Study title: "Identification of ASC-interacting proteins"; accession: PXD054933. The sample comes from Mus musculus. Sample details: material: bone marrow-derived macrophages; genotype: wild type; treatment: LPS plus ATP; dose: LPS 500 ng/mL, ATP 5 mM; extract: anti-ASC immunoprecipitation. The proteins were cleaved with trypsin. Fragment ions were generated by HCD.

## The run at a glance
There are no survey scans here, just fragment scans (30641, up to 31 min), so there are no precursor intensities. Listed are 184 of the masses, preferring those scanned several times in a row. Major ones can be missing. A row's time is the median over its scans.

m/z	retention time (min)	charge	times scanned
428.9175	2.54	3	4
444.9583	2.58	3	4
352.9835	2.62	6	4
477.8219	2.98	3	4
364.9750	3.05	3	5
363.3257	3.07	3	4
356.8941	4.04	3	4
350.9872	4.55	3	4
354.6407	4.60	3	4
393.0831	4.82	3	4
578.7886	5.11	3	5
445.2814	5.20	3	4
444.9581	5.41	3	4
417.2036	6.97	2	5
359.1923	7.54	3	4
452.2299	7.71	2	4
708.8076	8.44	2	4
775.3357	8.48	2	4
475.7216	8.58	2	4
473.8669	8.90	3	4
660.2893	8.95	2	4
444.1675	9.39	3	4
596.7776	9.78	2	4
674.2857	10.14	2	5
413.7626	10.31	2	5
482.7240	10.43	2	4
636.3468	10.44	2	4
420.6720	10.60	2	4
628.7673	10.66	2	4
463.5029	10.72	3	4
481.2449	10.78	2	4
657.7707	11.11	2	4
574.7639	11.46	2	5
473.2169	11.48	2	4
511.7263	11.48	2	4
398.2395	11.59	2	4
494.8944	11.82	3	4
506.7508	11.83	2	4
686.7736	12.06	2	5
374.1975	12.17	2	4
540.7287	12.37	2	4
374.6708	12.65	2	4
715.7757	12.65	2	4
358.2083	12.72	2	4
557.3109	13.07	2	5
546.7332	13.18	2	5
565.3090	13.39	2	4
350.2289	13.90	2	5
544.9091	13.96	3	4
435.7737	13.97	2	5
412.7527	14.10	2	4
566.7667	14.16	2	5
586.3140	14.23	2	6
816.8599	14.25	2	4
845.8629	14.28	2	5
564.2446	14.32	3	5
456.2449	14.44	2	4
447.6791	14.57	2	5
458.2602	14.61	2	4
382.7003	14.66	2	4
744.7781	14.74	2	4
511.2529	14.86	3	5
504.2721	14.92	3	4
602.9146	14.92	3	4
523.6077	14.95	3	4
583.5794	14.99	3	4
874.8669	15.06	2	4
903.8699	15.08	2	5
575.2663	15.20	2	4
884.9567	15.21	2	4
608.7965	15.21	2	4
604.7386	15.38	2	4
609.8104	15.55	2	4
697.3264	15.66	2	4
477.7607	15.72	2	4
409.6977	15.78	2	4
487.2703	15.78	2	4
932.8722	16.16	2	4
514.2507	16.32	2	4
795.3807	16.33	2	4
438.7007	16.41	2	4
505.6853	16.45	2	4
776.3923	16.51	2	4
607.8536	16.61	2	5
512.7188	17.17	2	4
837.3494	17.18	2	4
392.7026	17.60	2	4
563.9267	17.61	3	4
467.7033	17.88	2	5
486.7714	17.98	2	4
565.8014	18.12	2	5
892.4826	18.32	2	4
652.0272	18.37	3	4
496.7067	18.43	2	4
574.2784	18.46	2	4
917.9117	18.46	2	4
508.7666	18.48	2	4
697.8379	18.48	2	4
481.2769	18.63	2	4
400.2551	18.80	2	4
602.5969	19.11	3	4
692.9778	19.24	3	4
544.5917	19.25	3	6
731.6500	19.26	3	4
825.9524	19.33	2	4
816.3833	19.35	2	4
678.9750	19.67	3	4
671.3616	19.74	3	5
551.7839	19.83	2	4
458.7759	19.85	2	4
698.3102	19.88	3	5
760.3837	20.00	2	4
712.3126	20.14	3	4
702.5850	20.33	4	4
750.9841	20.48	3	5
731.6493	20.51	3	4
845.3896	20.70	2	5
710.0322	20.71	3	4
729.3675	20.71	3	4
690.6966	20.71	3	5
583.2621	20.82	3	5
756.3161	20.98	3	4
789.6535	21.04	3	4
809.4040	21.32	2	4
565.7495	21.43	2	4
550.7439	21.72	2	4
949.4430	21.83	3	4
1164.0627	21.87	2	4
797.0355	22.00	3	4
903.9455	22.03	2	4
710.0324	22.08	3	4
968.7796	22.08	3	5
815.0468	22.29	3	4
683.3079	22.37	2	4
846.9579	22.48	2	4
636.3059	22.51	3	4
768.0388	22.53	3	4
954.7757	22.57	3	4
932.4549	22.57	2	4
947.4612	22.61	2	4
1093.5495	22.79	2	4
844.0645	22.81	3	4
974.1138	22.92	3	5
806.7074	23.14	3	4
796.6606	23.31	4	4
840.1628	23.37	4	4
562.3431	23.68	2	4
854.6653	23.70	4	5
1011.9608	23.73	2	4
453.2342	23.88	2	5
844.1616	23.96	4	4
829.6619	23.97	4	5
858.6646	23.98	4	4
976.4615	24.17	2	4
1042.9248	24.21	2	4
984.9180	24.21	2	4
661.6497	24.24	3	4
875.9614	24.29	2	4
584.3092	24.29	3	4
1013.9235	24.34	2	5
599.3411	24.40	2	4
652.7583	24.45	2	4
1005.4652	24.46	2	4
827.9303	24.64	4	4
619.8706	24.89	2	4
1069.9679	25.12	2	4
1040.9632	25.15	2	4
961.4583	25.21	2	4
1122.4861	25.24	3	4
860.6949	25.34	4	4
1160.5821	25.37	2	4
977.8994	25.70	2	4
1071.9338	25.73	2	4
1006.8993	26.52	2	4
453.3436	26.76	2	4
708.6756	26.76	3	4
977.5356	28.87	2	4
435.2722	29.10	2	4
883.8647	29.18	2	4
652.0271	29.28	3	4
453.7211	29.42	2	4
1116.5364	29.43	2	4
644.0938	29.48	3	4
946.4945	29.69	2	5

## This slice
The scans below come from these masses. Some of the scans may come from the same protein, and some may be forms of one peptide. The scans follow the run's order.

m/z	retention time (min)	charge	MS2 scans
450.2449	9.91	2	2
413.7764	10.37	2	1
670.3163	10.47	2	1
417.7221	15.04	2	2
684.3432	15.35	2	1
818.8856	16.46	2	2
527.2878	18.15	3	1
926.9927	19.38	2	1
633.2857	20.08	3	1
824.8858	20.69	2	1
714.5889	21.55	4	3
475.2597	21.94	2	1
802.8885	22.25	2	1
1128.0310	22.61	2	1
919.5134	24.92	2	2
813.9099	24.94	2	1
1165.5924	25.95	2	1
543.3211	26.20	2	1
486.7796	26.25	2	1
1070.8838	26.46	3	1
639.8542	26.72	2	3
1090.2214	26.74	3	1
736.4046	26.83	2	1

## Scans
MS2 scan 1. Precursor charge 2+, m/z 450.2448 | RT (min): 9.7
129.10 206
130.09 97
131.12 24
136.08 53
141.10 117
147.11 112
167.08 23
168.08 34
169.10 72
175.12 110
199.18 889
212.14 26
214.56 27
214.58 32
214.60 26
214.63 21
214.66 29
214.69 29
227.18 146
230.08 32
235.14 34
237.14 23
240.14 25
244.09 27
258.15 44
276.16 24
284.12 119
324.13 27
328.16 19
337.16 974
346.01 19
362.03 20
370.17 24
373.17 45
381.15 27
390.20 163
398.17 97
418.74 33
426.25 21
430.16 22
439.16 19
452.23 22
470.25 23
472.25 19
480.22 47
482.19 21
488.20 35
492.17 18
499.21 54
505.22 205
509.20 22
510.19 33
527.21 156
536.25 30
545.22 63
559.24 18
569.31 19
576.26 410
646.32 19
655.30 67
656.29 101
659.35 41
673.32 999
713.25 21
Annotation:
ion	m/z
y1	147.11
y2	276.16
y3	390.20
y4	505.22
y5	576.26
y6	673.32
y6²⁺	337.16
b2	227.18
y1-H2O	129.10
y1-NH3	130.09
y2-H2O	258.15
y3-NH3	373.17
y4-NH3	488.20
y5-NH3	559.24
y6-H2O	655.30
y6-NH3	656.29
y6-H2O²⁺	328.16
a2	199.18
internal PA-CO	141.10
internal PA	169.10
internal DN	230.08
internal NE	244.09
internal PAD	284.12
internal PADN	398.17
internal ADNE	430.16
internal PADNE	527.21
Peptide matches:
* LIPADNEK (confidence 99%)
Source protein: Dihydrolipoyllysine-residue acetyltransferase component of pyruvate dehydrogenase complex, mitochondrial (Dlat, Q8BMF4)

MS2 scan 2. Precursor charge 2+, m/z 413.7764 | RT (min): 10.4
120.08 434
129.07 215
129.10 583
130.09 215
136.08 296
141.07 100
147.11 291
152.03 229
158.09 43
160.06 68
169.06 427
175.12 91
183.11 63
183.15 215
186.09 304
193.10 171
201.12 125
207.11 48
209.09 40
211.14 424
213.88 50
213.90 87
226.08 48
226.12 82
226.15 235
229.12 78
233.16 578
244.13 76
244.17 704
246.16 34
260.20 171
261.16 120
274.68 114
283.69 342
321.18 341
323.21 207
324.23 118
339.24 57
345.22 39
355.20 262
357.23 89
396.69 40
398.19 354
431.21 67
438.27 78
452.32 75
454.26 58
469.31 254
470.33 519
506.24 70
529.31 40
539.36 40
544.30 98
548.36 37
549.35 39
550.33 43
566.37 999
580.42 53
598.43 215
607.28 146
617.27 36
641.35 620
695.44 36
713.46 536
Annotation:
ion	m/z
y1	147.11
y2	260.20
y4	470.33
y5	598.43
y6	713.46
y6²⁺	357.23
b2	229.12
b4	454.26
y1-H2O	129.10
y1-NH3	130.09
y4-H2O	452.32
y6-H2O	695.44
b5-NH3	550.33
a2	201.12
Peptide matches:
* IDKPILK (confidence 90%)
Source protein: Large ribosomal subunit protein uL2 (Rpl8, P62918)

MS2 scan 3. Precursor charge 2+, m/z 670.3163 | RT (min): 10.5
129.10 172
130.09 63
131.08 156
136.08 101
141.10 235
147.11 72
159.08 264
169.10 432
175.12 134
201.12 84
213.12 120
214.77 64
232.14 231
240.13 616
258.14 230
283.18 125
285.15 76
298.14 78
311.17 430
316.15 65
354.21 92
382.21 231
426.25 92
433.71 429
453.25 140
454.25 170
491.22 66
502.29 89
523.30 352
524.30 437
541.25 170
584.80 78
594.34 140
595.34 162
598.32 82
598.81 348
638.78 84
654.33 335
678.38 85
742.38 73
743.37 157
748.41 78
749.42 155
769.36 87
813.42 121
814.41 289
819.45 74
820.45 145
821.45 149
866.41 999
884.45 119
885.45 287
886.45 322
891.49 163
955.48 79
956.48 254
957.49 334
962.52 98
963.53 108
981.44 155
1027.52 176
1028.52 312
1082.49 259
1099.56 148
Annotation:
ion	m/z
y1	175.12
y2	232.14
y5	541.25
y6	654.33
y7	769.36
y8	866.41
y8²⁺	433.71
y9	981.44
y9²⁺	491.22
y10	1082.49
b2	159.08
b3	258.14
b3-H2O	240.13
a2	131.08
internal VTD-H2O	298.14
internal VTD	316.15
Peptide matches:
* SAVTDPDLGHDGR (confidence 99%)
Source protein: Protein ITPRID2 (Itprid2, Q922B9)

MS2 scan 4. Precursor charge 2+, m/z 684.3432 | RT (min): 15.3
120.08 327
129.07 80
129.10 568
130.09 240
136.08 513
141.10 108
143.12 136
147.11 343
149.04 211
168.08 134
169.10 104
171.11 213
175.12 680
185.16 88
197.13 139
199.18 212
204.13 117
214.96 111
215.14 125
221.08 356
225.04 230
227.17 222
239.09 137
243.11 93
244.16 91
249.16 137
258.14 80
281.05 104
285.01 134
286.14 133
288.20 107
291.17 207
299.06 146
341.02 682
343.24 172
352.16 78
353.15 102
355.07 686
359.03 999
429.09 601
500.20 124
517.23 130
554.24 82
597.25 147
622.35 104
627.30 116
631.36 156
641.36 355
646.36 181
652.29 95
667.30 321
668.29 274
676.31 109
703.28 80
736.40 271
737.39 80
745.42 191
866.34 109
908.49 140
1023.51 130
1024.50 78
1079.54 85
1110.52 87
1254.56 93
Annotation:
ion	m/z
y1	147.11
y2	204.13
y3	291.17
y6	646.36
y7	745.42
y8	908.49
y9	1023.51
b2	171.11
b3	258.14
y1-H2O	129.10
y1-NH3	130.09
a2	143.12
imm. Y	136.08
Peptide matches:
* LGSSDYVNQISGK (confidence 99%)
Source protein: Oxysterol-binding protein-related protein 8 (Osbpl8, B9EJ86)

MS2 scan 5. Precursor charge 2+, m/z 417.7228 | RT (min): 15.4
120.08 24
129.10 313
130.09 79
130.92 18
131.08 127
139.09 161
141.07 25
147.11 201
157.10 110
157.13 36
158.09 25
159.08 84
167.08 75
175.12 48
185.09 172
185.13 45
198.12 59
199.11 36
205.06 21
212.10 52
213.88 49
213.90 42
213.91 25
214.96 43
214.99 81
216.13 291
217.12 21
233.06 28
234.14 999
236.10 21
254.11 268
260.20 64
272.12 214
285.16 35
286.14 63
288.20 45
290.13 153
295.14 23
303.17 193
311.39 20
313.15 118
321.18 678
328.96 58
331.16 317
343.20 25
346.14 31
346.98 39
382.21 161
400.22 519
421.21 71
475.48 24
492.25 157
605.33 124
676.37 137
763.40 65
Annotation:
ion	m/z
y1	147.11
y2	260.20
y3	421.21
y4	492.25
y5	605.33
y5²⁺	303.17
y6	676.37
y7	763.40
y7²⁺	382.21
b2	159.08
b4	343.20
y1-H2O	129.10
y1-NH3	130.09
b2-H2O	141.07
b3-H2O	212.10
a2	131.08
internal LAC[+58.0055]	346.14
Peptide matches:
* ASALAC[+58.0055]LK (confidence 90%)
Source protein: Dihydrolipoyllysine-residue acetyltransferase component of pyruvate dehydrogenase complex, mitochondrial (Dlat, Q8BMF4)

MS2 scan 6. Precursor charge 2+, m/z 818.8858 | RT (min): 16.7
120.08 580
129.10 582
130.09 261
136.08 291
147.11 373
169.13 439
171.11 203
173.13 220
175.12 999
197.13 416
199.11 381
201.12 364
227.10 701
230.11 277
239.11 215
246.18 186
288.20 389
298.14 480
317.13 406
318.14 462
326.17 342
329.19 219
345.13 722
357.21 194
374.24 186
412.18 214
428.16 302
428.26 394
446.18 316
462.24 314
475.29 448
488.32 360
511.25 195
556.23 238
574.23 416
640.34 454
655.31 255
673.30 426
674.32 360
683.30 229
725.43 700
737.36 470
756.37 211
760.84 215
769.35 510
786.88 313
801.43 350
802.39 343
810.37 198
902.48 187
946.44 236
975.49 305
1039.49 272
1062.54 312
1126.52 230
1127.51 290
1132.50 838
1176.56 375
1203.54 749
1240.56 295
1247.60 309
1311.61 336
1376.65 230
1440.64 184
Annotation:
ion	m/z
y1	175.12
y2	288.20
y4	488.32
y8	1039.49
y9	1126.52
y10	1240.56
y11	1311.61
y12	1440.64
y13²⁺	769.35
b2	197.13
b3	326.17
b5	511.25
y8-CH4SO	975.49
y10-CH4SO	1176.56
y11-CH4SO	1247.60
y12-CH4SO	1376.65
y13-CH4SO²⁺	737.36
y13-NH3²⁺	760.84
a2	169.13
precursor-CH4SO²⁺	786.88
precursor-NH3²⁺	810.37
internal PEA	298.14
internal PEAN	412.18
Peptide matches:
* VPEANSSW[+15.9949]M[+15.9949]DTVIR (confidence 70%)
Source protein: Dihydrolipoyllysine-residue acetyltransferase component of pyruvate dehydrogenase complex, mitochondrial (Dlat, Q8BMF4), if the peptide is right

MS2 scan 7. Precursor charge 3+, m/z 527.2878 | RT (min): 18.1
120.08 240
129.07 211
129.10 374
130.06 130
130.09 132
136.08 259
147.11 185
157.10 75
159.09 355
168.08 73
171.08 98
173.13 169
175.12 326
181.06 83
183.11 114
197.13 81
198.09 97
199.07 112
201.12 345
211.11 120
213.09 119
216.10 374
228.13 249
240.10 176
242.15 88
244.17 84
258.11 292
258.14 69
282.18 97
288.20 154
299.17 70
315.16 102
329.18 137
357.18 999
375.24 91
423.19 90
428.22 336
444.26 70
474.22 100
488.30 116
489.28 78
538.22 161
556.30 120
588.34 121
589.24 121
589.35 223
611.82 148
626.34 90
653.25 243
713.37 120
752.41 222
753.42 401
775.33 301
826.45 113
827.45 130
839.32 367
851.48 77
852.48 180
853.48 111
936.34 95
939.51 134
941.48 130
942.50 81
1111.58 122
Annotation:
ion	m/z
y1	175.12
y2	288.20
y3	375.24
y4	489.28
y5	626.34
y6	713.37
y7	826.45
y8	941.48
y10	1111.58
y10²⁺	556.30
b2	228.13
y11-NH3²⁺	611.82
b2-NH3	211.11
Peptide matches:
* VQLQGLDLSHNSLR (confidence 99%)
Source protein: Monocyte differentiation antigen CD14 (Cd14, P10810)

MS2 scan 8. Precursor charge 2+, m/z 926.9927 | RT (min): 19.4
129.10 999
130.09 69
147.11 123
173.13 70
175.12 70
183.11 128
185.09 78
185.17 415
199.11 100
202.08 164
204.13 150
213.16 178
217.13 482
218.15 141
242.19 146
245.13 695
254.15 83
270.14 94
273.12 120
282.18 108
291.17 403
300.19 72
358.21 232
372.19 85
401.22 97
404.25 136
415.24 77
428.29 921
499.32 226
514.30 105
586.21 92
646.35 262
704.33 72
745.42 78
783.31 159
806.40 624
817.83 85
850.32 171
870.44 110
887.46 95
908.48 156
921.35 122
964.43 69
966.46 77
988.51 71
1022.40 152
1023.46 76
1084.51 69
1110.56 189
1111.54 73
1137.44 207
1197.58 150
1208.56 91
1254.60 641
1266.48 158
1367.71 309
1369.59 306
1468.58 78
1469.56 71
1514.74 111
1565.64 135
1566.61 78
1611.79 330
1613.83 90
Compared with scan 4, this peptide measures about 485.30 Da heavier. Shared peaks include that scan's y1, y2, y3, y6, y7 and y8.
Annotation:
ion	m/z
y1	147.11
y2	204.13
y3	291.17
y4	404.25
y6	646.35
y7	745.42
y8	908.48
y10	1110.56
y11	1197.58
y12	1254.60
y14	1514.74
y15	1611.79
y15²⁺	806.40
y16²⁺	870.44
b2	242.19
y1-H2O	129.10
y1-NH3	130.09
y5-H2O	514.30
internal PFL	358.21
internal PFLG	415.24
Peptide matches:
* LKPFLGSSDYVNQISGK (confidence 99%)
Source protein: Oxysterol-binding protein-related protein 8 (Osbpl8, B9EJ86)

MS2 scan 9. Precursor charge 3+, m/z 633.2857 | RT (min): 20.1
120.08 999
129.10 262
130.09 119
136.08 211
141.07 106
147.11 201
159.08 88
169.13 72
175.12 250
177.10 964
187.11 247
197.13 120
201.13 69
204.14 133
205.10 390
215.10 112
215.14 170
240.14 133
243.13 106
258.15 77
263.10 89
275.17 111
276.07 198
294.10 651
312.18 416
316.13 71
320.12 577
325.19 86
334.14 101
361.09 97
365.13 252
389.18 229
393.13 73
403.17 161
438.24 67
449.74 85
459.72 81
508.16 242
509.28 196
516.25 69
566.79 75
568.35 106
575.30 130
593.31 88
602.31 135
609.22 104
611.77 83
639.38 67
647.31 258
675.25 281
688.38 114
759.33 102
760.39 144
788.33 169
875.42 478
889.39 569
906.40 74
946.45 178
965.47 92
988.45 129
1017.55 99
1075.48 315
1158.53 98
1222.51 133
Annotation:
ion	m/z
y1	175.12
y2	312.18
y5	675.25
y6	788.33
y7	889.39
y8	988.45
y9	1075.48
b2	205.10
b3	320.12
y10-CH4SO	1158.53
a2	177.10
internal AS-H2O	141.07
internal AS	159.08
internal SV	187.11
internal TL-H2O	197.13
internal VT	201.13
internal DV	215.10
internal TL	215.14
internal VAS-H2O	240.14
internal VAS	258.15
internal FD	263.10
internal SVM[+15.9949]-H2O	316.13
internal SVM[+15.9949]	334.14
imm. F	120.08
Peptide matches:
* GFDVASVM[+15.9949]SVTLSC[+58.0055]DHR (confidence 90%)
Source protein: Dihydrolipoyllysine-residue acetyltransferase component of pyruvate dehydrogenase complex, mitochondrial (Dlat, Q8BMF4)

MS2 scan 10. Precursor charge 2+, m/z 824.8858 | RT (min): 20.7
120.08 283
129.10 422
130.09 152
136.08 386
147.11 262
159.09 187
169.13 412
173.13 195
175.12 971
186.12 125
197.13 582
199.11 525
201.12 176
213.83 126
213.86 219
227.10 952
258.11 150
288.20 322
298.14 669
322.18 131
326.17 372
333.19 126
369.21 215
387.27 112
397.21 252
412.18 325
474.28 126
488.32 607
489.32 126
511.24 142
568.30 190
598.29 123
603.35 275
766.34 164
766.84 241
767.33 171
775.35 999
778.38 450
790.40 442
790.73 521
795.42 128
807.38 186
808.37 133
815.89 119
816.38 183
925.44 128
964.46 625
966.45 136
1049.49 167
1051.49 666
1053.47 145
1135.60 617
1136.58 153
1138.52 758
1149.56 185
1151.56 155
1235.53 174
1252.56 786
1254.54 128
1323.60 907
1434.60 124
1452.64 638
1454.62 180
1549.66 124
Annotation:
ion	m/z
y1	175.12
y2	288.20
y3	387.27
y6	778.38
y7	964.46
y8	1051.49
y9	1138.52
y10	1252.56
y11	1323.60
y12	1452.64
y13²⁺	775.35
b2	197.13
b3	326.17
b4	397.21
y10-NH3	1235.53
y13-H2O²⁺	766.34
y13-NH3²⁺	766.84
a2	169.13
a4	369.21
precursor-H2O²⁺	815.89
precursor-NH3²⁺	816.38
internal PE-CO	199.11
internal PE	227.10
internal PEA	298.14
internal PEAN	412.18
imm. W	159.09
Peptide matches:
* VPEANSSWM[+15.9949]DT[+27.9949]VIR (confidence 45%)
* VPEANSS[+27.9949]WM[+15.9949]DTVIR (confidence 10%)
Source protein: Dihydrolipoyllysine-residue acetyltransferase component of pyruvate dehydrogenase complex, mitochondrial (Dlat, Q8BMF4), if the peptide is right

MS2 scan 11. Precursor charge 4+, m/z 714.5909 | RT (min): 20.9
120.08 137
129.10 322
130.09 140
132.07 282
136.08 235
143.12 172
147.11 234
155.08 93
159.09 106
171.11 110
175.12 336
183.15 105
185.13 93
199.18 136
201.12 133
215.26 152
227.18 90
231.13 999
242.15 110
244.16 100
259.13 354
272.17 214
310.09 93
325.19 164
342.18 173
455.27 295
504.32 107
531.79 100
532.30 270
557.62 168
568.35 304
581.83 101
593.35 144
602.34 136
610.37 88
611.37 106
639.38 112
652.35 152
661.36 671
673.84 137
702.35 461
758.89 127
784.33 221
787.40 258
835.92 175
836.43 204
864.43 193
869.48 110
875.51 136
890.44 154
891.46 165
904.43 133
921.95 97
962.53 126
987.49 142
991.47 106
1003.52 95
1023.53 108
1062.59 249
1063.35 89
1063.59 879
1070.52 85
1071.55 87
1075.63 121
Annotation:
ion	m/z
y1	175.12
y12²⁺	702.35
y13²⁺	758.89
y14²⁺	787.40
y15²⁺	835.92
y15³⁺	557.62
y16²⁺	864.43
y17²⁺	921.95
b6	784.33
imm. Y	136.08
imm. W	159.09
y15²⁺ M+1	836.43
Peptide matches:
* NWRDPDQTDGPGLS[+27.9949]YLSSHIANVER (confidence 10%)
* NWRDPDQTDGPGLSYLS[+27.9949]SHIANVER (confidence 10%)
* NWRDPDQTDGPGLSYLSS[+27.9949]HIANVER (confidence 10%)
Source protein: Gelsolin (GSN, Q3SX14, Bos taurus), a common contaminant, if the peptide is right

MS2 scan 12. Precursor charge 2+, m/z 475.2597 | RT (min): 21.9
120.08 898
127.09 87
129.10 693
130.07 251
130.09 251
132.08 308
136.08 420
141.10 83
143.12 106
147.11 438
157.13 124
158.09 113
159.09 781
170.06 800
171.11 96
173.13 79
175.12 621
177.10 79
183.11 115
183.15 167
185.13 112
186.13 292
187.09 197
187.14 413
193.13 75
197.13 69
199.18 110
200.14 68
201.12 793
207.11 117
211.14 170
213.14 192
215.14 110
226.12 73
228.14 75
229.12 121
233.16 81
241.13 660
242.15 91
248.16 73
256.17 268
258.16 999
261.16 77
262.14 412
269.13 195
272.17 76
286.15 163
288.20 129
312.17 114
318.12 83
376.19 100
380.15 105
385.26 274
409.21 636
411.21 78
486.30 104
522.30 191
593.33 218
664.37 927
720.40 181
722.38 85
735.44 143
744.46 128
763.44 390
Annotation:
ion	m/z
y1	147.11
y2	262.14
y3	409.21
y4	522.30
y5	593.33
y6	664.37
y7	763.44
b2	286.15
y1-H2O	129.10
y1-NH3	130.09
a2	258.16
internal VAA	242.15
internal AAI	256.17
internal IFD	376.19
imm. F	120.08
imm. W	159.09
Peptide matches:
* WVAAIFDK (confidence 99%)
Source protein: Interferon-induced very large GTPase 1 (Gvin1, Q80SU7)

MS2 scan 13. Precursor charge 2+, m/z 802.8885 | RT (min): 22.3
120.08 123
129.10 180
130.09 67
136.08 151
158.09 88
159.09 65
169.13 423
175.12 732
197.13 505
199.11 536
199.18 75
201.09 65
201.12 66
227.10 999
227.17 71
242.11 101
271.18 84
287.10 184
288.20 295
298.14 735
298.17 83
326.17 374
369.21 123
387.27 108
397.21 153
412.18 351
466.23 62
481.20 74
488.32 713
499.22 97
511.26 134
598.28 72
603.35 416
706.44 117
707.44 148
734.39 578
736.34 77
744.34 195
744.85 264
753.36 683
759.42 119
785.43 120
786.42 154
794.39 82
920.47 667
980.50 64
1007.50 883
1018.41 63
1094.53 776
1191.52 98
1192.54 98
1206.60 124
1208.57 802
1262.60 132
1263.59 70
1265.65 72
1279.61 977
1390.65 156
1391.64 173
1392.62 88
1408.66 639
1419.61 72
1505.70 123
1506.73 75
Annotation:
ion	m/z
y1	175.12
y2	288.20
y3	387.27
y4	488.32
y5	603.35
y6	734.39
y7	920.47
y8	1007.50
y9	1094.53
y10	1208.57
y11	1279.61
y12	1408.66
y13	1505.70
y13²⁺	753.36
b2	197.13
b3	326.17
b4	397.21
b5	511.26
b6	598.28
y1-NH3	158.09
y2-NH3	271.18
y12-H2O	1390.65
y13-H2O²⁺	744.34
y13-NH3²⁺	744.85
a2	169.13
a3	298.17
a4	369.21
internal PE-CO	199.11
internal EA	201.09
internal TV	201.12
internal PE	227.10
internal PEA	298.14
internal PEAN	412.18
internal PEANS	499.22
imm. W	159.09
y12-H2O M+1	1391.64
Peptide matches:
* VPEANSSWMDTVIR (confidence 99%)
Source protein: Dihydrolipoyllysine-residue acetyltransferase component of pyruvate dehydrogenase complex, mitochondrial (Dlat, Q8BMF4)

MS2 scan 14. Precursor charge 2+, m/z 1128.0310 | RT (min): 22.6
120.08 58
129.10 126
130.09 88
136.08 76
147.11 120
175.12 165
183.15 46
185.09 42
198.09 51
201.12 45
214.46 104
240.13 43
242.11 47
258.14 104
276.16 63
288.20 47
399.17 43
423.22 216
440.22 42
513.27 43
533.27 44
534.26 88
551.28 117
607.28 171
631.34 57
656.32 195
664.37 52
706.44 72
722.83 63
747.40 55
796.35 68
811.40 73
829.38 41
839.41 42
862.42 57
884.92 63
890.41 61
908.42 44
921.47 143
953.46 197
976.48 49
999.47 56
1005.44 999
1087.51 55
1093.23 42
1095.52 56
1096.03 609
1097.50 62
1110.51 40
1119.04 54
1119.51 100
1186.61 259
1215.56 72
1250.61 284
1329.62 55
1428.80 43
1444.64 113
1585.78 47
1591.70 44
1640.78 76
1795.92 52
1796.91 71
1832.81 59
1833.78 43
Annotation:
ion	m/z
y1	147.11
y2	276.16
y3	423.22
y4	551.28
y5	664.37
y6	811.40
y10	1250.61
y15²⁺	953.46
b5	607.28
b7	890.41
b8	1005.44
b10	1215.56
b11	1329.62
b12	1444.64
b12²⁺	722.83
b13	1591.70
b13²⁺	796.35
b15	1832.81
y1-H2O	129.10
y1-NH3	130.09
y2-H2O	258.14
y4-H2O	533.27
y4-NH3	534.26
y6-CH4SO	747.40
y7-H2O	908.42
y8-CH4SO	976.48
y10-CH4SO	1186.61
y15-CH4SO²⁺	921.47
b11-H2O²⁺	656.32
b14-CH4SO	1640.78
a7	862.42
precursor-CH4SO²⁺	1096.03
precursor-NH3²⁺	1119.51
internal PWD	399.17
imm. F	120.08
Peptide matches:
* FSDTRPWDPLNDM[+15.9949]IQFEK (confidence 99%)
Source protein: Oxysterol-binding protein-related protein 8 (Osbpl8, B9EJ86)

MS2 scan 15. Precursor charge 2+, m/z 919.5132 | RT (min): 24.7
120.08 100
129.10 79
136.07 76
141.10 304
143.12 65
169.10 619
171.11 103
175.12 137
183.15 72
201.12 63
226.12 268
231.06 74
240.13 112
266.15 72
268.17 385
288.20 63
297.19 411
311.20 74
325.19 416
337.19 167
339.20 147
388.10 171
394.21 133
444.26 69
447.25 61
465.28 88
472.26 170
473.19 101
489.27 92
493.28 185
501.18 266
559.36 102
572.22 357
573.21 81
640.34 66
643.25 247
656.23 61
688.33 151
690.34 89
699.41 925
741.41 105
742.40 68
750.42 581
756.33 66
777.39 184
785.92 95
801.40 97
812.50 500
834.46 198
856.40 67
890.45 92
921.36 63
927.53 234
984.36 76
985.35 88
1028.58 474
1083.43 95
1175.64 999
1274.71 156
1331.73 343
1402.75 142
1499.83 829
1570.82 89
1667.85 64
Annotation:
ion	m/z
y1	175.12
y2	288.20
y4	489.27
y6	699.41
y7	812.50
y8	927.53
y9	1028.58
y10	1175.64
y11	1274.71
y12	1331.73
y14	1499.83
y14²⁺	750.42
y16²⁺	834.46
b2	171.11
b3	268.17
b4	339.20
y4-NH3	472.26
y14-H2O²⁺	741.41
a2	143.12
internal AP-CO	141.10
internal AP	169.10
internal IS	201.12
internal PAG	226.12
internal APA	240.13
internal PAP	266.15
internal PAGV	325.19
internal APAP	337.19
internal PAPAG	394.21
internal PAPAGV	493.28
imm. F	120.08
Peptide matches:
* VAPAPAGVFTDIPISNIR (confidence 99%)
Source protein: Dihydrolipoyllysine-residue acetyltransferase component of pyruvate dehydrogenase complex, mitochondrial (Dlat, Q8BMF4)

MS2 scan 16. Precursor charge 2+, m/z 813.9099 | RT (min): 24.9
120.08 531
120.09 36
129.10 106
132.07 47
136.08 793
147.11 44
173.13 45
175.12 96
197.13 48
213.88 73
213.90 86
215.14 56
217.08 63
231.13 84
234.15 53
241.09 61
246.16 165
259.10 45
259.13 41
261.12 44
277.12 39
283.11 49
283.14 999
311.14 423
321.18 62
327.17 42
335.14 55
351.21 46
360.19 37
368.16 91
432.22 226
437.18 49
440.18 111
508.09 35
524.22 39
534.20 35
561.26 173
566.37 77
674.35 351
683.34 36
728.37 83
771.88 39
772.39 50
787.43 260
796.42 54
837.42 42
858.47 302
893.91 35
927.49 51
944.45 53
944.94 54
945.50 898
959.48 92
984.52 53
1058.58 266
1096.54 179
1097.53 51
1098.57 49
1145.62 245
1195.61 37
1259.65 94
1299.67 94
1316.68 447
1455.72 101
Annotation:
ion	m/z
y1	175.12
y2	246.16
y4	432.22
y5	561.26
y6	674.35
y7	787.43
y8	858.47
y9	945.50
y10	1058.58
y11	1145.62
y12	1259.65
y13	1316.68
b2	311.14
b3	368.16
b11	1195.61
y9-H2O	927.49
a2	283.14
internal GNS-H2O	241.09
internal GNS	259.10
internal YGN	335.14
imm. F	120.08
imm. Y	136.08
Peptide matches:
* FYGNSLSAILEGEAR (confidence 99%)
Source protein: Oxysterol-binding protein-related protein 8 (Osbpl8, B9EJ86)

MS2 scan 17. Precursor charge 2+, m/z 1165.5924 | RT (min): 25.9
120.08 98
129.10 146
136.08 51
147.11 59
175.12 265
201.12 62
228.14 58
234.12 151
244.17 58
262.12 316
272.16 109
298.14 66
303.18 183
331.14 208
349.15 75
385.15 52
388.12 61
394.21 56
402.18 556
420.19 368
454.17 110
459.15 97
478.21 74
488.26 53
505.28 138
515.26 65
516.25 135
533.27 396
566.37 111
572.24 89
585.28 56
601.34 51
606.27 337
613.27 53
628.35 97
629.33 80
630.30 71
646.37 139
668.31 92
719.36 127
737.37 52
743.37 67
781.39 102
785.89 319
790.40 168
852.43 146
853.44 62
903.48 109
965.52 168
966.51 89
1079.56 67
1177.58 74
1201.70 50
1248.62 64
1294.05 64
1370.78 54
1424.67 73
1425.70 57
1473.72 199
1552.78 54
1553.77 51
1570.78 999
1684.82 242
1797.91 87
Annotation:
ion	m/z
y1	147.11
y4	478.21
y6	606.27
y7	719.36
y8	790.40
y9	903.48
y11	1177.58
y12	1248.62
y14	1473.72
y14²⁺	737.37
y15	1570.78
y15²⁺	785.89
y16	1684.82
y17	1797.91
b2	262.12
b3	349.15
b4	420.19
b5	533.27
y1-H2O	129.10
y15-H2O	1552.78
y15-NH3	1553.77
b3-H2O	331.14
b4-H2O	402.18
b5-H2O	515.26
b5-NH3	516.25
b6-H2O	628.35
b6-NH3	629.33
b7-NH3	743.37
a2	234.12
a5	505.28
internal IN	228.14
internal SAI	272.16
internal PPQA	394.21
internal PPQAC[+58.0055]I	668.31
imm. F	120.08
Peptide matches:
* NFSAIINPPQAC[+58.0055]ILAIGASEDK (confidence 90%)
Source protein: Dihydrolipoyllysine-residue acetyltransferase component of pyruvate dehydrogenase complex, mitochondrial (Dlat, Q8BMF4)

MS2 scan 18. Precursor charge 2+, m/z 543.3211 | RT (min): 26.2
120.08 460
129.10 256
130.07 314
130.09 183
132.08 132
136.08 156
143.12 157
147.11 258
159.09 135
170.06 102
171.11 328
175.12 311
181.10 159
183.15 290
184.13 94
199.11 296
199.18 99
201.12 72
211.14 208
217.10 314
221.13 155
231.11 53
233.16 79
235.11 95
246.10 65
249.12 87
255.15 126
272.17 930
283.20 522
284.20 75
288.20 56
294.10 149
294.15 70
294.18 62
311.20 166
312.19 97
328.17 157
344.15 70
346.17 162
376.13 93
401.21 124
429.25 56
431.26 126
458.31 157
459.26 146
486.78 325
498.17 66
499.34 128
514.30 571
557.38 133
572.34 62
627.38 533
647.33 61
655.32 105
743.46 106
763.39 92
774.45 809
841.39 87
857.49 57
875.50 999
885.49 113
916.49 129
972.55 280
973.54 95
Annotation:
ion	m/z
y1	175.12
y2	272.17
y3	401.21
y4	514.30
y5	627.38
y6	774.45
y7	875.50
y8	972.55
y8²⁺	486.78
b2	211.14
b3	312.19
b4	459.26
b5	572.34
y2-NH3	255.15
y7-H2O	857.49
y7-H2O²⁺	429.25
b3-H2O	294.18
a2	183.15
a4	431.26
internal PT-CO	171.11
internal PT-H2O	181.10
internal PT	199.11
internal TF-CO	221.13
internal TF-H2O	231.11
internal TF	249.12
internal PTF-H2O	328.17
internal PTF	346.17
imm. F	120.08
Peptide matches:
* LPTFILEPR (confidence 99%)
Source protein: Oxysterol-binding protein-related protein 8 (Osbpl8, B9EJ86)

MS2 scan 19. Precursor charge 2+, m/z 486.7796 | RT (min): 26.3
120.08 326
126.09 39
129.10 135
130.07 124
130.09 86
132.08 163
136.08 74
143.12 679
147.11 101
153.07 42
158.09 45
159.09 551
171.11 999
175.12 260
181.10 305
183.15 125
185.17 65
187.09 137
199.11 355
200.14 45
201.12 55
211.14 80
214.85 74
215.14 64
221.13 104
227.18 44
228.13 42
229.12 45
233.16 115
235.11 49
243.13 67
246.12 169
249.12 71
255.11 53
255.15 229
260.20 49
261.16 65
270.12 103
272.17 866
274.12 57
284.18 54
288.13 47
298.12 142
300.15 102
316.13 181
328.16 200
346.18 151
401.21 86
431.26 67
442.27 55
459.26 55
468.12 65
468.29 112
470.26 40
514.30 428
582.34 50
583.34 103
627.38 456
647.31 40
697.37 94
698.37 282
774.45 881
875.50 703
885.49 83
Relative to scan 18, the neutral mass is about 113.08 Da lighter. The peaks in common include that scan's y1, y2, y3, y4, y5, y6 and y7. Moved by the same mass: scan 18's b3 to 199.11 (b2 here), b4 to 346.18 (b3 here), b5 to 459.26 (b4 here).
Annotation:
ion	m/z
y1	175.12
y2	272.17
y3	401.21
y4	514.30
y5	627.38
y6	774.45
y7	875.50
b2	199.11
b3	346.18
b4	459.26
y1-NH3	158.09
y2-NH3	255.15
b2-H2O	181.10
b3-H2O	328.16
a2	171.11
a4	431.26
internal LE-CO	215.14
internal TF-CO	221.13
internal IL	227.18
internal FI-CO	233.16
internal LE	243.13
internal TF	249.12
internal FI	261.16
imm. F	120.08
Peptide matches:
* PTFILEPR (confidence 99%)
Source protein: Oxysterol-binding protein-related protein 8 (Osbpl8, B9EJ86)

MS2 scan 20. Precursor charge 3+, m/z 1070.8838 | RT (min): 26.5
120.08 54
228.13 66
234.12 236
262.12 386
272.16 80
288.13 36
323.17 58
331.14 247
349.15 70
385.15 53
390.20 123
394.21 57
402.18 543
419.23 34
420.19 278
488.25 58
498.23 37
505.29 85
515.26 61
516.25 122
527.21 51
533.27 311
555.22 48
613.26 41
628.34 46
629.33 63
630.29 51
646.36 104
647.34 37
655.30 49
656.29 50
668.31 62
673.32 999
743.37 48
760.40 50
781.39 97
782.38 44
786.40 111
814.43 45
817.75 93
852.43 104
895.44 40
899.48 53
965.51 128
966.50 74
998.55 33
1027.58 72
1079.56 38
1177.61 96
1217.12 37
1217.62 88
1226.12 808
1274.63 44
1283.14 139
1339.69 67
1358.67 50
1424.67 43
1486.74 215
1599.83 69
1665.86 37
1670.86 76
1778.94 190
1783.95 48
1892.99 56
Compared with scan 17, this peptide measures about 880.46 Da heavier. Shared peaks include that scan's b2, b3, b4 and b5. Moved by the same mass: scan 17's y1 to 1027.58 (y9 here), y4 to 1358.67 (y12 here), y6 to 1486.74 (y14 here), y7 to 1599.83 (y15 here), y8 to 1670.86 (y16 here).
Annotation:
ion	m/z
y3	390.20
y6	673.32
y7	786.40
y8	899.48
y9	1027.58
y12	1358.67
y14	1486.74
y15	1599.83
y16	1670.86
y17	1783.95
y22²⁺	1177.61
y23²⁺	1226.12
y24²⁺	1283.14
y25²⁺	1339.69
b2	262.12
b3	349.15
b4	420.19
b5	533.27
b6	646.36
b7	760.40
y6-H2O	655.30
y6-NH3	656.29
y9-H2O²⁺	505.29
y23-H2O²⁺	1217.12
y23-NH3²⁺	1217.62
y24-NH3²⁺	1274.63
b3-H2O	331.14
b4-H2O	402.18
b5-H2O	515.26
b5-NH3	516.25
b6-H2O	628.34
b6-NH3	629.33
b7-NH3	743.37
a2	234.12
internal IN	228.13
internal SAI	272.16
internal PPQ	323.17
internal PPQA	394.21
internal FSAI	419.23
internal PADNE	527.21
internal PPQAC[+58.0055]	555.22
internal PPQAC[+58.0055]I	668.31
imm. F	120.08
Peptide matches:
* NFSAIINPPQAC[+58.0055]ILAIGASEDKLIPADNEK (confidence 90%)
Source protein: Dihydrolipoyllysine-residue acetyltransferase component of pyruvate dehydrogenase complex, mitochondrial (Dlat, Q8BMF4)

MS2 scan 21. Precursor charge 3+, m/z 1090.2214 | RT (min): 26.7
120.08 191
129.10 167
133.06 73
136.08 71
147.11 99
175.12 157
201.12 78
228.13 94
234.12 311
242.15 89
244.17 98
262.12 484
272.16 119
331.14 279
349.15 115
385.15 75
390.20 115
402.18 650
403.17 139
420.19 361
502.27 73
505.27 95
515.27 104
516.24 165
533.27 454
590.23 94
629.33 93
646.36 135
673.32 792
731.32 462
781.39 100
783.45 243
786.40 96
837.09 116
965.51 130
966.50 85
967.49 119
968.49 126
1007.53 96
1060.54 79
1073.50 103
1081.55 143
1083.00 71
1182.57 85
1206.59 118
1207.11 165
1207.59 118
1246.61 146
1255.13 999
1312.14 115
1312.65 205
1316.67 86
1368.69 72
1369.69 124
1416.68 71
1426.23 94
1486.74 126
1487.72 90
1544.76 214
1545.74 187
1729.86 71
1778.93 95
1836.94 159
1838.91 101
Annotation:
ion	m/z
y1	147.11
y3	390.20
y6	673.32
y7	786.40
y12	1416.68
y13	1487.72
y14	1544.76
y22²⁺	1206.59
y23²⁺	1255.13
y24²⁺	1312.14
y25²⁺	1368.69
b2	262.12
b3	349.15
b4	420.19
b5	533.27
b6	646.36
y1-H2O	129.10
y11-NH3	1312.65
y23-NH3²⁺	1246.61
b3-H2O	331.14
b4-H2O	402.18
b5-H2O	515.27
b5-NH3	516.24
b6-NH3	629.33
a2	234.12
a5	505.27
internal IN	228.13
internal AIG	242.15
internal SAI	272.16
imm. F	120.08
Peptide matches:
* NFSAIINPPQAC[+58.0055]ILAIGASEDK[+58.0055]LIPADNEK (confidence 35%)
Source protein: Dihydrolipoyllysine-residue acetyltransferase component of pyruvate dehydrogenase complex, mitochondrial (Dlat, Q8BMF4), if the peptide is right

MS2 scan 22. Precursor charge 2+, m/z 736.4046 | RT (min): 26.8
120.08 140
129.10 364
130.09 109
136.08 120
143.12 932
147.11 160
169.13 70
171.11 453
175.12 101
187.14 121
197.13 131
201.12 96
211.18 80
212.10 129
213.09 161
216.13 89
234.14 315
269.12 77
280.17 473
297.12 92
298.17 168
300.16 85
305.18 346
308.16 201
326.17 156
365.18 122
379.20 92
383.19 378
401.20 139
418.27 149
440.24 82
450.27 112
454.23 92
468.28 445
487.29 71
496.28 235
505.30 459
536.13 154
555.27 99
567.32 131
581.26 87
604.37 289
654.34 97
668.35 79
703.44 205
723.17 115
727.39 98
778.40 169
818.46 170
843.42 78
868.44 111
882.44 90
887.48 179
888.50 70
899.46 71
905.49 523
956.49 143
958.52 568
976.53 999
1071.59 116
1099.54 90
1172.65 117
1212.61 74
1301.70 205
Annotation:
ion	m/z
y1	147.11
y2	234.14
y3	305.18
y4	418.27
y5	505.30
y6	604.37
y7	703.44
y8	818.46
y9	905.49
y10	976.53
y12	1172.65
y13	1301.70
b2	171.11
b3	300.16
b4	383.19
b5	496.28
b6	567.32
b7	654.34
b9	868.44
y1-H2O	129.10
y1-NH3	130.09
y2-H2O	216.13
y5-H2O	487.29
y9-H2O	887.48
y10-H2O	958.52
y11-H2O	1071.59
b4-H2O	365.18
a2	143.12
a5	468.28
precursor-H2O²⁺	727.39
internal T[-18.0106]I-CO	169.13
internal T[-18.0106]I	197.13
internal SL	201.12
internal ET[-18.0106]	213.09
internal LET[-18.0106]-H2O	308.16
internal LET[-18.0106]	326.17
internal SDVV	401.20
Peptide matches:
* GLET[-18.0106]IASDVVSLASK (confidence 65%)
* GLETIAS[-18.0106]DVVSLASK (confidence 10%)
Source protein: Dihydrolipoyllysine-residue acetyltransferase component of pyruvate dehydrogenase complex, mitochondrial (Dlat, Q8BMF4), if the peptide is right

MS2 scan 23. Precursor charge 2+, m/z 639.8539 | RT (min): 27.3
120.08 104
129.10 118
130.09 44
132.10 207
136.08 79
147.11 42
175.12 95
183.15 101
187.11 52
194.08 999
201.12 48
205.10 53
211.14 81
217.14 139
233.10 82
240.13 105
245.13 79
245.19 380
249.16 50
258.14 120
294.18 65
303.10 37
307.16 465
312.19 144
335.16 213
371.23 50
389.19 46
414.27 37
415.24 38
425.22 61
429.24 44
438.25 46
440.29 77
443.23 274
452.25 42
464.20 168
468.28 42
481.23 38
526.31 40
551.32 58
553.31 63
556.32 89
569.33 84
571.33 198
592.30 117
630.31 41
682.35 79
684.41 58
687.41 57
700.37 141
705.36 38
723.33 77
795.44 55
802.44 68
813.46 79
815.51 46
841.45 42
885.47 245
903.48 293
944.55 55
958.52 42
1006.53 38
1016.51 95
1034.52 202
Annotation: no ion series assigned
Peptide matches: unidentified

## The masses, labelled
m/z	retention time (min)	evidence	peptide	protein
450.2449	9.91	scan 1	LIPADNEK	Dlat
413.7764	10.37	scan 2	IDKPILK	Rpl8
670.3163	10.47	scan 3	SAVTDPDLGHDGR	Itprid2
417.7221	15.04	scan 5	ASALAC[+58.0055]LK	Dlat
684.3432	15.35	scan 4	LGSSDYVNQISGK	Osbpl8
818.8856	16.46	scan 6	VPEANSSW[+15.9949]M[+15.9949]DTVIR (uncertain)	Dlat, if the peptide is right
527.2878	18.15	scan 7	VQLQGLDLSHNSLR	Cd14
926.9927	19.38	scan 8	LKPFLGSSDYVNQISGK	Osbpl8
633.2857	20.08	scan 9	GFDVASVM[+15.9949]SVTLSC[+58.0055]DHR	Dlat
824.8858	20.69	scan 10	VPEANSSWM[+15.9949]DT[+27.9949]VIR (only a guess)	Dlat, if the peptide is right
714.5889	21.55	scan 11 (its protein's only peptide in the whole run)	NWRDPDQTDGPGLS[+27.9949]YLSSHIANVER (only a guess)	GSN of Bos taurus, a contaminant, if the peptide is right (rests on one peptide)
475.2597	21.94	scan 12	WVAAIFDK	Gvin1
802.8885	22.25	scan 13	VPEANSSWMDTVIR	Dlat
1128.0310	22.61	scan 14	FSDTRPWDPLNDM[+15.9949]IQFEK	Osbpl8
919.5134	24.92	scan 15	VAPAPAGVFTDIPISNIR	Dlat
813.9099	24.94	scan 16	FYGNSLSAILEGEAR	Osbpl8
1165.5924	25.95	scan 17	NFSAIINPPQAC[+58.0055]ILAIGASEDK	Dlat
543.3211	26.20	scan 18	LPTFILEPR	Osbpl8
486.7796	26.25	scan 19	PTFILEPR	Osbpl8
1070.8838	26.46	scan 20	NFSAIINPPQAC[+58.0055]ILAIGASEDKLIPADNEK	Dlat
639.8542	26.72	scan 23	no label	-
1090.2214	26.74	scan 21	NFSAIINPPQAC[+58.0055]ILAIGASEDK[+58.0055]LIPADNEK (only a guess)	Dlat, if the peptide is right
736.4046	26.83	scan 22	GLET[-18.0106]IASDVVSLASK (uncertain)	Dlat, if the peptide is right

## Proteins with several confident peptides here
- Scans 1, 5, 9, 13, 15, 17 and 20: 7 peptides of Dihydrolipoyllysine-residue acetyltransferase component of pyruvate dehydrogenase complex, mitochondrial (Dlat, Q8BMF4). These scans cover residues 407-424, 478-499 and 570-616 of its 642 residues. Scans 6, 10, 21 and 22 may belong here too.
- Scans 4, 8, 14, 16, 18 and 19: 6 peptides of Oxysterol-binding protein-related protein 8 (Osbpl8, B9EJ86). These scans cover residues 425-433, 542-556, 608-624 and 745-762 of its 889 residues.